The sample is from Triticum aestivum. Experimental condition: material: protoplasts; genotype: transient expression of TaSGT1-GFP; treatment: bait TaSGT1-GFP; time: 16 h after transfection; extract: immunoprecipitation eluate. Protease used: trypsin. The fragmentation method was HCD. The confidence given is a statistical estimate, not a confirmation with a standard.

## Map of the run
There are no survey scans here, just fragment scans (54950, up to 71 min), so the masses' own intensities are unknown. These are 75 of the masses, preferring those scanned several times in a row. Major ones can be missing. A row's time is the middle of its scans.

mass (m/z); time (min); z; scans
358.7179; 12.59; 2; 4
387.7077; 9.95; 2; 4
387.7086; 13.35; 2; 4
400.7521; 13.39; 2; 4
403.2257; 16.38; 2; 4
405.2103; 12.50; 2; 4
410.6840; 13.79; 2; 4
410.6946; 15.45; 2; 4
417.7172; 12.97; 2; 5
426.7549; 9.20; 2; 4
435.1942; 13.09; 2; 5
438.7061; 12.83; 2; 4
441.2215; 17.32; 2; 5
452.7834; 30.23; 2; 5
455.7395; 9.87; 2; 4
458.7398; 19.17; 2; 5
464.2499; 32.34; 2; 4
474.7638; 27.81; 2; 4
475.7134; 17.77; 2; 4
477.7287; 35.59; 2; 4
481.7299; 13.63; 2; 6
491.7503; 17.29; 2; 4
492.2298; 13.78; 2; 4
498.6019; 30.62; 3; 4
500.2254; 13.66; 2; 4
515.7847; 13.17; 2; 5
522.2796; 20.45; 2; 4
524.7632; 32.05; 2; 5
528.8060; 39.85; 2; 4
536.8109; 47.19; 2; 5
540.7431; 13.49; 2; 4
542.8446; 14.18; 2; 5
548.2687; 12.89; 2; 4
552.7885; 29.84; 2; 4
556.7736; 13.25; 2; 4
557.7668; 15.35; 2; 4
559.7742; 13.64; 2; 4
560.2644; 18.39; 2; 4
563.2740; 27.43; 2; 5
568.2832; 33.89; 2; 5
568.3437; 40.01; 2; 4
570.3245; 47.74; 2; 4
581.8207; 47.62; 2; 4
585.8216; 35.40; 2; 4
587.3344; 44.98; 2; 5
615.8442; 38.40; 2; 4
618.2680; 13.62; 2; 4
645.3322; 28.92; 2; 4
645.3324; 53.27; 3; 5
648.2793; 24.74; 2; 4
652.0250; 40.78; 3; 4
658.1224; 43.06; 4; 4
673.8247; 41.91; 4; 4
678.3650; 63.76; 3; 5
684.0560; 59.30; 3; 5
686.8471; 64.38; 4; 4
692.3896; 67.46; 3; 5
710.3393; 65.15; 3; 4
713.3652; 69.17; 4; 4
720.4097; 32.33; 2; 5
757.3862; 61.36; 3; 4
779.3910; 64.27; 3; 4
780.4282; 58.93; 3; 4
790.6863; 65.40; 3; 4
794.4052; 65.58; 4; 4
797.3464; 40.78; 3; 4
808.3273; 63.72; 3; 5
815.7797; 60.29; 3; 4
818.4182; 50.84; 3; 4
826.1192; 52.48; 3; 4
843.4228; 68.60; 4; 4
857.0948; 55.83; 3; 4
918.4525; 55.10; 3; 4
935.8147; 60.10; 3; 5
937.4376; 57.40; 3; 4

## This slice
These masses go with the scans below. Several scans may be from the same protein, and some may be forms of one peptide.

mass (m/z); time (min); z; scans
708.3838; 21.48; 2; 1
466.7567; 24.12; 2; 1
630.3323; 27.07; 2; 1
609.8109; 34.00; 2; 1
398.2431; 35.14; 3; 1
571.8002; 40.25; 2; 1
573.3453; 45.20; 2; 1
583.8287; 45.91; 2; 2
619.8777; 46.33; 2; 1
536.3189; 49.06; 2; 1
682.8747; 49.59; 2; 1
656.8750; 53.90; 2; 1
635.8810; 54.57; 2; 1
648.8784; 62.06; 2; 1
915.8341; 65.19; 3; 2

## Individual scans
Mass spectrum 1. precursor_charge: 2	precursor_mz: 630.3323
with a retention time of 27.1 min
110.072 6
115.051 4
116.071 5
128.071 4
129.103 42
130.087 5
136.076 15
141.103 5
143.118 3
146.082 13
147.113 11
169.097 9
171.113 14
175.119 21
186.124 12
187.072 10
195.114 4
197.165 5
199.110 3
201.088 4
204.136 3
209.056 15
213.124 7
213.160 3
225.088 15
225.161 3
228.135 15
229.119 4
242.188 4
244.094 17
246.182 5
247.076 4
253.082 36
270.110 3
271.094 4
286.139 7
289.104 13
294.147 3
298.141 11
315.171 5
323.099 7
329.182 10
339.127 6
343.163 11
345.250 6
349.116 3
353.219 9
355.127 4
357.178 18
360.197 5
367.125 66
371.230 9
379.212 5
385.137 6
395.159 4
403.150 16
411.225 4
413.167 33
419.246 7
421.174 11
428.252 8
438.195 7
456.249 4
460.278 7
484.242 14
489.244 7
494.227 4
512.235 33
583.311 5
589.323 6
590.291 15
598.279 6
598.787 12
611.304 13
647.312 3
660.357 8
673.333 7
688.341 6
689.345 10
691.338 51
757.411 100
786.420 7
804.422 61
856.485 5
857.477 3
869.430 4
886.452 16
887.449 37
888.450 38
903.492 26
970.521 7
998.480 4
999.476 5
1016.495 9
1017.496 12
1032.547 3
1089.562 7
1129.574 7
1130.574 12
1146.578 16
Possible peptides: {"LGGEVLTTENAR": "firm, 99%"}
Ions assigned: 143.118 (a2) | 171.113 (b2) | 175.119 (y1) | 228.135 (b3) | 244.094 (int GGE) | 286.139 (int GEV) | 329.182 (a4) | 343.163 (int GGEV) | 357.178 (b4) | 360.197 (y3) | 428.252 (a5) | 456.249 (b5) | 489.244 (y4) | 590.291 (y5) | 673.333 (y6-H2O) | 691.338 (y6) | 804.422 (y7) | 903.492 (y8) | 1089.562 (y10) | 1146.578 (y11)

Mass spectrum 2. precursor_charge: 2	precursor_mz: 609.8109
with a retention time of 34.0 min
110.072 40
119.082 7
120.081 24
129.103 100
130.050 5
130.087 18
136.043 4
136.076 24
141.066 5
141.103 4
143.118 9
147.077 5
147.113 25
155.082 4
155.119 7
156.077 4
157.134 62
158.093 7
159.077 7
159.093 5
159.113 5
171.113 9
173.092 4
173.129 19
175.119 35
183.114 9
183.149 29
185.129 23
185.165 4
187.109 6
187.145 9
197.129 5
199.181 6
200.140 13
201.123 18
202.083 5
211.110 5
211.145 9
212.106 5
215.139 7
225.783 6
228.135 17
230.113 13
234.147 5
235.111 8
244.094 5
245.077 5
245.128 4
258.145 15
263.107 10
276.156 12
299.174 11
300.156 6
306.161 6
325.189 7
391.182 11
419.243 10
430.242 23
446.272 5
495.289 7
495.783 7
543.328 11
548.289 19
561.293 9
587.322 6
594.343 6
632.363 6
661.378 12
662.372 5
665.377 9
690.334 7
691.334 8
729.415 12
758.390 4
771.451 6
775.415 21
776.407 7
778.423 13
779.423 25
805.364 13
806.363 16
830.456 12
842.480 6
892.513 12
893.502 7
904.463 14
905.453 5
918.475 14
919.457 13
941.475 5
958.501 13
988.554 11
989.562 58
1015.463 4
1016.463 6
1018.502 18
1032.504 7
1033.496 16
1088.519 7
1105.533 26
Possible peptides: {"ISNENLELMR": "firm, 99%"}
Ions assigned: 158.093 (y1-NH3) | 173.129 (a2) | 175.119 (y1) | 183.114 (b2-H2O) | 201.123 (b2) | 306.161 (y2) | 419.243 (y3) | 548.289 (y4) | 661.378 (y5) | 758.390 (y6-NH3) | 775.415 (y6) | 904.463 (y7) | 1018.502 (y8) | 1088.519 (y9-NH3) | 1105.533 (y9)

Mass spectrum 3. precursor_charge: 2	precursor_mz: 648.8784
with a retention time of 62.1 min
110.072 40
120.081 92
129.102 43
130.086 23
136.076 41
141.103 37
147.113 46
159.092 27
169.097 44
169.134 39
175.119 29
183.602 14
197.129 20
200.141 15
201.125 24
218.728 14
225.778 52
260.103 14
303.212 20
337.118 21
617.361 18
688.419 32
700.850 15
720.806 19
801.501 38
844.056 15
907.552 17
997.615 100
Possible peptides: {"APMPVLAVVFPR": "good, 90%"}
Ions assigned: 120.081 (F immonium) | 141.103 (a2) | 169.097 (b2) | 169.134 (int PV-CO) | 175.119 (y1) | 197.129 (int PV) | 688.419 (y6) | 801.501 (y7) | 997.615 (y9)

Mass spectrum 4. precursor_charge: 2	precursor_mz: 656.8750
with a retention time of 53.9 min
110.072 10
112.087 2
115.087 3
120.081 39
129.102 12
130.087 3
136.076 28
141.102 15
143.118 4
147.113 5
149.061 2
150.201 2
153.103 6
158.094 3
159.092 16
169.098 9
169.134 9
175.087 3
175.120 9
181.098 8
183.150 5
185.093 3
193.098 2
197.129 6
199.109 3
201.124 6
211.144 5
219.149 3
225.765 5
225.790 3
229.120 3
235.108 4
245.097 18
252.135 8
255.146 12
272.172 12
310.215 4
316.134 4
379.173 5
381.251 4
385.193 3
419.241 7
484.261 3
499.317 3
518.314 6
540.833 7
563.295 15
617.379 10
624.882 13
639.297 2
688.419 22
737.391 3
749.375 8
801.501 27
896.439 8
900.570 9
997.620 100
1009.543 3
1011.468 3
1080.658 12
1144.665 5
Relative to scan 3, the neutral mass is about 15.99 Da heavier. The peaks in common include that scan's b2, y1, y6, y7 and y9.
Possible peptides: {"APM(+15.99)PVLAVVFPR": "firm, 99%"}
Ions assigned: 112.087 (R-NH3 immonium) | 120.081 (F immonium) | 141.102 (a2) | 158.094 (y1-NH3) | 169.098 (b2) | 169.134 (int PV-CO) | 175.120 (y1) | 197.129 (int PV) | 245.097 (int PM(+15.99)) | 252.135 (b3-CH4SO) | 255.146 (y2-NH3) | 272.172 (y2) | 310.215 (int PVL) | 316.134 (b3) | 381.251 (int PVLA) | 419.241 (y3) | 499.317 (y9 2+) | 518.314 (y4) | 617.379 (y5) | 624.882 (precursor-CH4SO 2+) | 688.419 (y6) | 801.501 (y7) | 900.570 (y8) | 997.620 (y9) | 1080.658 (y10-CH4SO) | 1144.665 (y10)

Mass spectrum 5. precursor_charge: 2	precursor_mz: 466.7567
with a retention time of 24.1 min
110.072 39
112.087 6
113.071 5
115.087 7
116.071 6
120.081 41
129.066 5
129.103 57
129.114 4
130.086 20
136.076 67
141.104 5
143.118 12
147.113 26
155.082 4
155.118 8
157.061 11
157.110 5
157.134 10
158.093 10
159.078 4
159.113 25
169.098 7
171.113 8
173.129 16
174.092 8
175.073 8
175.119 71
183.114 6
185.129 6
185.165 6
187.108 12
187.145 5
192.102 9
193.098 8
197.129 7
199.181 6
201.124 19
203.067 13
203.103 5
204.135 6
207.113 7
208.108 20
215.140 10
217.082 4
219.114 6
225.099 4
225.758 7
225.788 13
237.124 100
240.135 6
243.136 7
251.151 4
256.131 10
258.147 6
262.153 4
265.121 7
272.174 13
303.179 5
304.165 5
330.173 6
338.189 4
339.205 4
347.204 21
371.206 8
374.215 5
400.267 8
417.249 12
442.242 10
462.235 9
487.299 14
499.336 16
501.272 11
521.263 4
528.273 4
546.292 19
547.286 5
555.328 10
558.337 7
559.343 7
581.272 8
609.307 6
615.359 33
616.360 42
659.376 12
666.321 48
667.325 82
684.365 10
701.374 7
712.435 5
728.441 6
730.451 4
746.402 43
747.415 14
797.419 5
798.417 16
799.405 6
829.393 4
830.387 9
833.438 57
Possible peptides: {"VSSIEIER": "fair, 65%", "VSSLEIER": "speculative, 35%"}
The sequence fits with Ile and with Leu.
Ions assigned, taking the likeliest candidate: 112.087 (R-NH3 immonium) | 129.114 (R immonium) | 157.110 (y1-H2O) | 158.093 (y1-NH3) | 159.113 (a2) | 169.098 (b2-H2O) | 175.119 (y1) | 187.108 (b2) | 256.131 (b3-H2O) | 304.165 (y2) | 417.249 (y3) | 528.273 (y4-H2O) | 546.292 (y4) | 659.376 (y5) | 746.402 (y6) | 833.438 (y7)
Likely co-fragmented peptide: TYGFDTAR, charge 2, m/z 465.72; its peaks: 265.121 (b2) | 347.204 (y3) | 462.235 (y4) | 666.321 (y6) | 829.393 (y7)

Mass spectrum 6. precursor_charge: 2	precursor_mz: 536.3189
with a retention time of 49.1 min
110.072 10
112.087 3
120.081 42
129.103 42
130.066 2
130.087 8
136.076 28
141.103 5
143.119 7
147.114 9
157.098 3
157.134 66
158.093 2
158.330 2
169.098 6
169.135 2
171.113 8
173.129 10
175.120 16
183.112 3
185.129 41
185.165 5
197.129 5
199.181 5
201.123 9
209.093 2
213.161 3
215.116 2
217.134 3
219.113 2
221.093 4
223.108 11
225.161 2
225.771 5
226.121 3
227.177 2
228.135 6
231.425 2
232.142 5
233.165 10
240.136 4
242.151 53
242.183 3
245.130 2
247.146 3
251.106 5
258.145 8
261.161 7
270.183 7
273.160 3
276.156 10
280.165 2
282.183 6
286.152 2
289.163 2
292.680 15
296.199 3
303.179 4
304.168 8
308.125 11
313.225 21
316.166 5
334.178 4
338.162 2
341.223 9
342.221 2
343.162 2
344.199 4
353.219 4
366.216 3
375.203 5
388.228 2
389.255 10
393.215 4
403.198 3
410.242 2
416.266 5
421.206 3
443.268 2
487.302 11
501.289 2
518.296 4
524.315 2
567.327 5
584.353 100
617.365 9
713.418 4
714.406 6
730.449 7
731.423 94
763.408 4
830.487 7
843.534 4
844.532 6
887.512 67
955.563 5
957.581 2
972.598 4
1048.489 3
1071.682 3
Possible peptides: {"ALGVFPALAGR": "firm, 99%"}
Ions assigned: 112.087 (R-NH3 immonium) | 120.081 (F immonium) | 129.103 (int GV-CO) | 141.103 (int PA-CO) | 143.119 (int LG-CO) | 157.098 (int GV) | 157.134 (a2) | 158.093 (y1-NH3) | 169.098 (int PA) | 171.113 (int LG) | 175.120 (y1) | 185.129 (b2) | 215.116 (y2-NH3) | 217.134 (int FP-CO) | 232.142 (y2) | 242.151 (b3) | 245.130 (int FP) | 247.146 (int VF) | 270.183 (int LGV) | 282.183 (int PAL) | 286.152 (y3-NH3) | 292.680 (y6 2+) | 303.179 (y3) | 304.168 (int GVF) | 313.225 (a4) | 316.166 (int FPA) | 341.223 (b4) | 344.199 (int VFP) | 353.219 (int PALA) | 366.216 (y7 2+) | 410.242 (int PALAG) | 416.266 (y4) | 487.302 (y5) | 567.327 (b6-H2O) | 584.353 (y6) | 731.423 (y7) | 830.487 (y8) | 887.512 (y9)

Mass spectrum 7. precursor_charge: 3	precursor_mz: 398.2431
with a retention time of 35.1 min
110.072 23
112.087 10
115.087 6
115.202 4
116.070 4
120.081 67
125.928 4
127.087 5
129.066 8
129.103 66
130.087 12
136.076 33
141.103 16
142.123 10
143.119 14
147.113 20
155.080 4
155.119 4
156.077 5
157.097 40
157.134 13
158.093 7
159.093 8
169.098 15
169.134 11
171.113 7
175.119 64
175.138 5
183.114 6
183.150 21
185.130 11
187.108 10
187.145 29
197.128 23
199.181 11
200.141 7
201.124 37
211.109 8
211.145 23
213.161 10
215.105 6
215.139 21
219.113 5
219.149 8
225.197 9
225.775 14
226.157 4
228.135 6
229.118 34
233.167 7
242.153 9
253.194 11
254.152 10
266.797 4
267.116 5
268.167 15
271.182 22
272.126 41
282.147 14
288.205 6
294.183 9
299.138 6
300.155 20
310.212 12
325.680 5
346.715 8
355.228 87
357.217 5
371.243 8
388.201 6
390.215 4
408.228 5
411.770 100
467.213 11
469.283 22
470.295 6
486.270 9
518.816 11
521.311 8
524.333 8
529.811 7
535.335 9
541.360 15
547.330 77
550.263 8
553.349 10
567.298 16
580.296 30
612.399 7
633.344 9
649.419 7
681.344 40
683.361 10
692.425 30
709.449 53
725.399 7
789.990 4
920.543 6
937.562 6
Possible peptides: {"VGVDIPAPLRR": "firm, 99%"}
Ions assigned: 112.087 (R-NH3 immonium) | 129.103 (a2) | 157.097 (b2) | 158.093 (y1-NH3) | 175.119 (y1) | 271.182 (y4 2+) | 272.126 (int GVD) | 346.715 (y6-NH3 2+) | 355.228 (y6 2+) | 411.770 (y7 2+) | 469.283 (y8 2+) | 518.816 (y9 2+) | 524.333 (y4-NH3) | 535.335 (int PAPLR) | 541.360 (y4) | 547.330 (y10 2+) | 612.399 (y5) | 692.425 (y6-NH3) | 709.449 (y6) | 920.543 (y8-NH3) | 937.562 (y8)

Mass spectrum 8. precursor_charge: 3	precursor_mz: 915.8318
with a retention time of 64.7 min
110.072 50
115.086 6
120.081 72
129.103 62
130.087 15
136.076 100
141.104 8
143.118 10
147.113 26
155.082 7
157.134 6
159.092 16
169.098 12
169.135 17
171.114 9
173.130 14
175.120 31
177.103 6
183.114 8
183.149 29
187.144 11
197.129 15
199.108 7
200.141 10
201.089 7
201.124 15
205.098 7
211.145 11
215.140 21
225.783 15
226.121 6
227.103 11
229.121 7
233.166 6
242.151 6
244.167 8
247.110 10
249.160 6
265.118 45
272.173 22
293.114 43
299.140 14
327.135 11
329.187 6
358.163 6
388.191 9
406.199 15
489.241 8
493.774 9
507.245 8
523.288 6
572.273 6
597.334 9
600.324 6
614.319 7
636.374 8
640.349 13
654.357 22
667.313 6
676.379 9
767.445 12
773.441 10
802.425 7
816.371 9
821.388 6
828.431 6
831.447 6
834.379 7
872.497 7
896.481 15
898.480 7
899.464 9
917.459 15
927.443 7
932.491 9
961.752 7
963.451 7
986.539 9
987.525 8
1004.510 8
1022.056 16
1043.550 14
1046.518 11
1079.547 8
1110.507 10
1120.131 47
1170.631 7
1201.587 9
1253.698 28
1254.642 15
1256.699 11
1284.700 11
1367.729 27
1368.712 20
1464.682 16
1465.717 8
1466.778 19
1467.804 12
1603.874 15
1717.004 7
Possible peptides: {"EYLTPVGPTALHVNPIFEIGPVEPR": "good, 90%"}
Ions assigned: 110.072 (H immonium) | 120.081 (F immonium) | 136.076 (Y immonium) | 143.118 (int IG-CO) | 155.082 (int GP) | 169.135 (int PV-CO) | 171.114 (int IG) | 175.120 (y1) | 183.149 (int PI-CO) | 187.144 (int LT-CO) | 197.129 (int PV) | 199.108 (int TP) | 211.145 (int PI) | 215.140 (int LT) | 227.103 (int EP) | 265.118 (a2) | 272.173 (y2) | 293.114 (b2) | 388.191 (b3-H2O) | 406.199 (b3) | 489.241 (b4-H2O) | 507.245 (b4) | 523.288 (int PVGPTA) | 597.334 (y5) | 640.349 (b12 2+) | 654.357 (y6) | 767.445 (y7) | 802.425 (y14 2+) | 896.481 (y8) | 1022.056 (y19 2+) | 1043.550 (y9) | 1120.131 (y21 2+) | 1170.631 (y22 2+) | 1253.698 (y11) | 1367.729 (y12) | 1466.778 (y13) | 1603.874 (y14)

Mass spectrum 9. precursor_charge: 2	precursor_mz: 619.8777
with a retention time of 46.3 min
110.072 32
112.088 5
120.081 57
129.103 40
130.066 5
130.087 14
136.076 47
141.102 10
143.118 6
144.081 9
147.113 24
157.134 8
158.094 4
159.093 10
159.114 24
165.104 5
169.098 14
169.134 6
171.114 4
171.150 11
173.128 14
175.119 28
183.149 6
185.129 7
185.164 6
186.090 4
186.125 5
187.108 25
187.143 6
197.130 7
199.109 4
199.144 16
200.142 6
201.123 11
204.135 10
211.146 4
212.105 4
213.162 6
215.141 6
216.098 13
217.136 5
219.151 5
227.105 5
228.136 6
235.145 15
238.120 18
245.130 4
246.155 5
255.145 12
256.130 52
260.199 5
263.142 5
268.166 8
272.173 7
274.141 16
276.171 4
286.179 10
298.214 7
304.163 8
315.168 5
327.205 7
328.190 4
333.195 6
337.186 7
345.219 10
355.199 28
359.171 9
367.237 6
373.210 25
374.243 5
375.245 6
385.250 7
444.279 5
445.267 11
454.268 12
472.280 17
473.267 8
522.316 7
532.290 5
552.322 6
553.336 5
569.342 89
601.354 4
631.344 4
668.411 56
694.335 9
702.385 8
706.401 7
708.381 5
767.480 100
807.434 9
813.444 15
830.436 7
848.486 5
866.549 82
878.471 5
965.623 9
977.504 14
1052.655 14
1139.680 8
Possible peptides: {"VSSVVVVPSLPR": "firm, 99%"}
Ions assigned: 112.088 (R-NH3 immonium) | 158.094 (y1-NH3) | 159.114 (a2) | 169.098 (b2-H2O) | 169.134 (int VP-CO) | 171.150 (int VV-CO) | 173.128 (int SL-CO) | 175.119 (y1) | 183.149 (int LP-CO) | 187.108 (b2) | 197.130 (int VP) | 199.144 (int VV) | 201.123 (int SL) | 211.146 (int LP) | 255.145 (y2-NH3) | 256.130 (b3-H2O) | 268.166 (int SVV-H2O) | 272.173 (y2) | 274.141 (b3) | 286.179 (int SVV) | 298.214 (int VVV) | 355.199 (b4-H2O) | 373.210 (b4) | 454.268 (b5-H2O) | 472.280 (b5) | 552.322 (y5-NH3) | 553.336 (b6-H2O) | 569.342 (y5) | 668.411 (y6) | 866.549 (y8) | 965.623 (y9) | 1052.655 (y10) | 1139.680 (y11)

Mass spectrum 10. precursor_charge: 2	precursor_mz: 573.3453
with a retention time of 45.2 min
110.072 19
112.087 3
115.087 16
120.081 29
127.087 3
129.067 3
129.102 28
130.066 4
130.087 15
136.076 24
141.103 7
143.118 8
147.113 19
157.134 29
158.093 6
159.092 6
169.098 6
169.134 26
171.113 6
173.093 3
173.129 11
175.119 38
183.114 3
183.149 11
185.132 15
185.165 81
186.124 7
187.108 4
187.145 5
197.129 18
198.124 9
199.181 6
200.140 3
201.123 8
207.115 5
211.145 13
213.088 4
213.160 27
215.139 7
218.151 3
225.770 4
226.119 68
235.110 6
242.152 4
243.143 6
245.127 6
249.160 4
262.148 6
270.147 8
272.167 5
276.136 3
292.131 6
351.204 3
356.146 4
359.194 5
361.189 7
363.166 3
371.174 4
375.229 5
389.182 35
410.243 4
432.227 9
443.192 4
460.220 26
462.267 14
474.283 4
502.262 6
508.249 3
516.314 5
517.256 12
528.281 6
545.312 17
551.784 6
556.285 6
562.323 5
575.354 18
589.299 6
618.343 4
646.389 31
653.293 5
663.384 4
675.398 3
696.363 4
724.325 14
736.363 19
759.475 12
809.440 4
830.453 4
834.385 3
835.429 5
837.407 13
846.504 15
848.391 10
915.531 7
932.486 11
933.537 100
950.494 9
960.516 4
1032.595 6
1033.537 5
Possible peptides: {"LVSSLALSLSR": "firm, 99%"}
Ions assigned: 112.087 (R-NH3 immonium) | 158.093 (y1-NH3) | 175.119 (y1) | 185.165 (a2) | 213.160 (b2) | 245.127 (y2-NH3) | 262.148 (y2) | 359.194 (int SSLA) | 462.267 (y4) | 575.354 (y5) | 646.389 (y6) | 759.475 (y7) | 846.504 (y8) | 915.531 (y9-H2O) | 933.537 (y9) | 1032.595 (y10)

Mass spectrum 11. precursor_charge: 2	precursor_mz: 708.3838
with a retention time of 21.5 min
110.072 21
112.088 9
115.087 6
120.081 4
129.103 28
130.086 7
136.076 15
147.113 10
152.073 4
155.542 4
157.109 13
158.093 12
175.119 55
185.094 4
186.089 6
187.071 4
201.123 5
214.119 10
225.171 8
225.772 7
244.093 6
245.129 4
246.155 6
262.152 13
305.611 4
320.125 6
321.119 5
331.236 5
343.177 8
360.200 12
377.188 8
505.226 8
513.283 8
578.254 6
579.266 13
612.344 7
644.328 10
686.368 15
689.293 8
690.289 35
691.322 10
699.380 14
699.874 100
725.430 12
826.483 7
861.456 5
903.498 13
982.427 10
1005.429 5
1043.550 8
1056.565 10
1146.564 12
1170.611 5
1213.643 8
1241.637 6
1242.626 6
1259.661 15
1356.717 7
Compared with scan 1, the neutral mass is about 156.10 Da heavier. Recurring here: scan 1's y1, y3, y8 and y11. Moved by the same mass: scan 1's b4 to 513.283 (b5 here), b5 to 612.344 (b6 here).
Possible peptides: {"RLGGEVLTTENAR": "firm, 99%"}
Ions assigned: 112.088 (R-NH3 immonium) | 157.109 (y1-H2O) | 158.093 (y1-NH3) | 175.119 (y1) | 186.089 (int NA) | 187.071 (int GE) | 244.093 (int EN) | 246.155 (y2) | 343.177 (y3-NH3) | 360.200 (y3) | 513.283 (b5) | 612.344 (b6) | 699.380 (precursor-H2O 2+) | 699.874 (precursor-NH3 2+) | 725.430 (b7) | 826.483 (b8) | 903.498 (y8) | 1056.565 (b10) | 1146.564 (y11) | 1170.611 (b11) | 1241.637 (b12) | 1242.626 (y12-NH3) | 1259.661 (y12)

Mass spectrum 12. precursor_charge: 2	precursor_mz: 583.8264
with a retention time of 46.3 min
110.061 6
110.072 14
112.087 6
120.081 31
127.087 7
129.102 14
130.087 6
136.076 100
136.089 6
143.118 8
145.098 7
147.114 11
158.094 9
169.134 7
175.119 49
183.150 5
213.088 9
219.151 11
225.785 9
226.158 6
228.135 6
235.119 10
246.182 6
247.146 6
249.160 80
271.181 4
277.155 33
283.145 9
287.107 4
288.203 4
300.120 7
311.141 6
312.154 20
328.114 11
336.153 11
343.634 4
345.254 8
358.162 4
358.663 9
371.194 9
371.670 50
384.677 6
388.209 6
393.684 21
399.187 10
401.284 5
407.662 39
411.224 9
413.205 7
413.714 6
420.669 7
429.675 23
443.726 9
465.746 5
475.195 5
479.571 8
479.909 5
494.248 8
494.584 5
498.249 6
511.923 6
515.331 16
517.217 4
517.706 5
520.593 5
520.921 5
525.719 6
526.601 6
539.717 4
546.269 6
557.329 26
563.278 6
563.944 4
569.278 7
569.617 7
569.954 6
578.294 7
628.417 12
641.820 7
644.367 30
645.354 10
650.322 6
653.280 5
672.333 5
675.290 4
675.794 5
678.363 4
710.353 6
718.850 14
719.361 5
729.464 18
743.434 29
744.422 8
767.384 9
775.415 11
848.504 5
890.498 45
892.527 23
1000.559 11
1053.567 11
Possible peptides: {"IYFVSPDVVK": "firm, 99%"}
Ions assigned: 120.081 (F immonium) | 129.102 (y1-H2O) | 130.087 (y1-NH3) | 136.076 (Y immonium) | 147.114 (y1) | 246.182 (y2) | 249.160 (a2) | 277.155 (b2) | 300.120 (int SPD) | 312.154 (int PDV) | 345.254 (y3) | 399.187 (int VSPD) | 411.224 (int PDVV) | 557.329 (y5) | 644.367 (y6) | 743.434 (y7) | 890.498 (y8) | 1053.567 (y9)

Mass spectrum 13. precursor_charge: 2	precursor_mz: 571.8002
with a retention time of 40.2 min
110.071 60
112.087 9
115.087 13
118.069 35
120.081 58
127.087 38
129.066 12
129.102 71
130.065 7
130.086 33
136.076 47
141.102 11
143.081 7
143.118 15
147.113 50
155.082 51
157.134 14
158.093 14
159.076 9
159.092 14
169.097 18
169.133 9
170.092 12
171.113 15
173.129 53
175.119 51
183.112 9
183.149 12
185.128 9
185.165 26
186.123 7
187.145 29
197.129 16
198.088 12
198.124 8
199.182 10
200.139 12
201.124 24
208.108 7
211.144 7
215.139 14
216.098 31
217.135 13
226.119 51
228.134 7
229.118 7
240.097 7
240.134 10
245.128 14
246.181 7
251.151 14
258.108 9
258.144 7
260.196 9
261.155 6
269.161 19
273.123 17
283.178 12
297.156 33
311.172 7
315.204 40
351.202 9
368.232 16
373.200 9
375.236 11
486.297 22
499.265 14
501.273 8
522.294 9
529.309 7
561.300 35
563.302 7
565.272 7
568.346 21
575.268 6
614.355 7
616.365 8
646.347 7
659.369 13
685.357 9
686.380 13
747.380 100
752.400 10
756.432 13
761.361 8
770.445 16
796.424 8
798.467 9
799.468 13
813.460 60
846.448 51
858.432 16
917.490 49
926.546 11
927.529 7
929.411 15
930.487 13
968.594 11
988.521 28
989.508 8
Possible peptides: {"GPAAVWGELSR": "firm, 99%"}
Ions assigned: 112.087 (R-NH3 immonium) | 127.087 (a2) | 155.082 (b2) | 158.093 (y1-NH3) | 159.092 (W immonium) | 175.119 (y1) | 198.124 (a3) | 208.108 (b3-H2O) | 226.119 (b3) | 240.134 (int PAA) | 245.128 (y2-NH3) | 269.161 (a4) | 297.156 (b4) | 375.236 (y3) | 561.300 (y5) | 747.380 (y6) | 846.448 (y7) | 917.490 (y8) | 988.521 (y9)

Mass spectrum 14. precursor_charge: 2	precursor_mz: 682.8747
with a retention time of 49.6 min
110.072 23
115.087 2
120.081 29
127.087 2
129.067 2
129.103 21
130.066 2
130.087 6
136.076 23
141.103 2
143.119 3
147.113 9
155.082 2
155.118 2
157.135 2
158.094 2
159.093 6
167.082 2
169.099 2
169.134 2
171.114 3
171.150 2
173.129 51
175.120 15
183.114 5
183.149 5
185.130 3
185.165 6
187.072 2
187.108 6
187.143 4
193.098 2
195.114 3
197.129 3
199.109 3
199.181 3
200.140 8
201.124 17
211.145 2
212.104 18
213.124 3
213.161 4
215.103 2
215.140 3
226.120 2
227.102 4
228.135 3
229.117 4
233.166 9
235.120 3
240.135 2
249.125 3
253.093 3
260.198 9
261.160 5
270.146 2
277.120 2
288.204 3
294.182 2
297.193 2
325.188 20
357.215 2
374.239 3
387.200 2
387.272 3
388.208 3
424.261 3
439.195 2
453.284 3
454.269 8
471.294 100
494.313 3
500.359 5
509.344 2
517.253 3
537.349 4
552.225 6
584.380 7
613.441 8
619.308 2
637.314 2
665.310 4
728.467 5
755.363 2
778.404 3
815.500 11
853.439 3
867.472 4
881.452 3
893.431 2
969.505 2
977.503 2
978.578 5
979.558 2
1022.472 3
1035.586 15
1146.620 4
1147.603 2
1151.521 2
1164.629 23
Possible peptides: {"TVEGYSDIIVLR": "firm, 99%"}
Ions assigned: 136.076 (Y immonium) | 158.094 (y1-NH3) | 173.129 (a2) | 175.120 (y1) | 183.114 (b2-H2O) | 201.124 (b2) | 288.204 (y2) | 387.272 (y3) | 500.359 (y4) | 613.441 (y5) | 728.467 (y6) | 815.500 (y7) | 1035.586 (y9) | 1146.620 (y10-H2O) | 1147.603 (y10-NH3) | 1164.629 (y10)

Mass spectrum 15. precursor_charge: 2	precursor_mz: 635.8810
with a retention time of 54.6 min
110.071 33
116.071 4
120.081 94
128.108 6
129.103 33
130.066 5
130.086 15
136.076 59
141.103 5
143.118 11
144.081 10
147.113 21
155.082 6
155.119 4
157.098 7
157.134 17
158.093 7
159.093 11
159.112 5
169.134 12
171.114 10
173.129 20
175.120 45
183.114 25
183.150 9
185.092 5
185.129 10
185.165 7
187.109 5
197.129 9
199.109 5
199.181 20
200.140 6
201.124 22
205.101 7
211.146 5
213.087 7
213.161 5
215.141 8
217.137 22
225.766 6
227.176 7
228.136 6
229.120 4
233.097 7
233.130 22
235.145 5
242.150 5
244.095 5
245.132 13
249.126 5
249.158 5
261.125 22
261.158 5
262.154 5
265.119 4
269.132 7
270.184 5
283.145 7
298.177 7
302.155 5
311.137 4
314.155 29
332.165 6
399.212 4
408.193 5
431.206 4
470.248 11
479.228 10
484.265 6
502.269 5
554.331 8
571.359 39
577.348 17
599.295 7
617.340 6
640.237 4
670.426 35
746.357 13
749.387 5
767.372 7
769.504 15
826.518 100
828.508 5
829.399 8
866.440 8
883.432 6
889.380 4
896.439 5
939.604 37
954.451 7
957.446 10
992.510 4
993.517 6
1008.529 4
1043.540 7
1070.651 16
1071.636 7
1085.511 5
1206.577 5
Possible peptides: {"VTMLGVVPSIVR": "firm, 99%"}
Ions assigned: 158.093 (y1-NH3) | 173.129 (a2) | 175.120 (y1) | 183.114 (b2-H2O) | 201.124 (b2) | 270.184 (int LGV) | 298.177 (int PSI) | 302.155 (int MLG) | 314.155 (b3-H2O) | 332.165 (b3) | 484.265 (b5-H2O) | 502.269 (b5) | 554.331 (y5-NH3) | 571.359 (y5) | 577.348 (y11-H2O 2+) | 670.426 (y6) | 769.504 (y7) | 826.518 (y8) | 939.604 (y9) | 1070.651 (y10)

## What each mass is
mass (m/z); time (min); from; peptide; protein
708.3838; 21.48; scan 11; RLGGEVLTTENAR; aspartate carbamoyltransferase (A0A3B6MNE9)
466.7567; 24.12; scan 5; VSSIEIER (I or L uncertain); 4-coumarate--CoA ligase (A0A9R1HHK2)
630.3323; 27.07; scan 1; LGGEVLTTENAR; aspartate carbamoyltransferase (A0A3B6MNE9)
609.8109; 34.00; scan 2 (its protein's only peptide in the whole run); ISNENLELMR; Chaperonin-like RbcX protein (A0A1D5ZSW8) (rests on one peptide)
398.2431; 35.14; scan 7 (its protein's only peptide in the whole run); VGVDIPAPLRR; RING-type domain-containing protein (A0A9R1JF59) (rests on one peptide)
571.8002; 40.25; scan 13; GPAAVWGELSR; 4-coumarate--CoA ligase (A0A9R1HHK2)
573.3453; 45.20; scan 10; LVSSLALSLSR; Acetyltransferase (A0A3B5ZWP5)
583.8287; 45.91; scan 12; IYFVSPDVVK; aspartate carbamoyltransferase (A0A3B6MNE9)
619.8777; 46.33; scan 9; VSSVVVVPSLPR; 4-coumarate--CoA ligase (A0A9R1HHK2)
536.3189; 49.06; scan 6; ALGVFPALAGR; Acetyltransferase (A0A3B5ZWP5)
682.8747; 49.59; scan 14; TVEGYSDIIVLR; aspartate carbamoyltransferase (A0A3B6MNE9)
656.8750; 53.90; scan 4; APM(+15.99)PVLAVVFPR; Pyruvate kinase (A0A9R1KBS7)
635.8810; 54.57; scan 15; VTMLGVVPSIVR; 4-coumarate--CoA ligase (A0A9R1HHK2)
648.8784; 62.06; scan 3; APMPVLAVVFPR; Pyruvate kinase (A0A9R1KBS7)
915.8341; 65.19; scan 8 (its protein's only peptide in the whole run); EYLTPVGPTALHVNPIFEIGPVEPR; Formamidase (A0A9R1FLQ2) (rests on one peptide)

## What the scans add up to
- Scans 1, 11, 12 and 14: 4 peptides of aspartate carbamoyltransferase (LOC123120027, A0A3B6MNE9). These scans cover residues 146-158, 175-186 and 264-273 of its 389 residues.
- Scans 5, 9, 13 and 15: 4 peptides of 4-coumarate--CoA ligase (CFC21_071493, A0A9R1HHK2). These scans cover residues 43-53, 442-453, 618-625 and 688-699 of its 722 residues.
- Scans 6 and 10: 2 peptides of Acetyltransferase (A0A3B5ZWP5). These scans cover residues 167-188 of its 571 residues.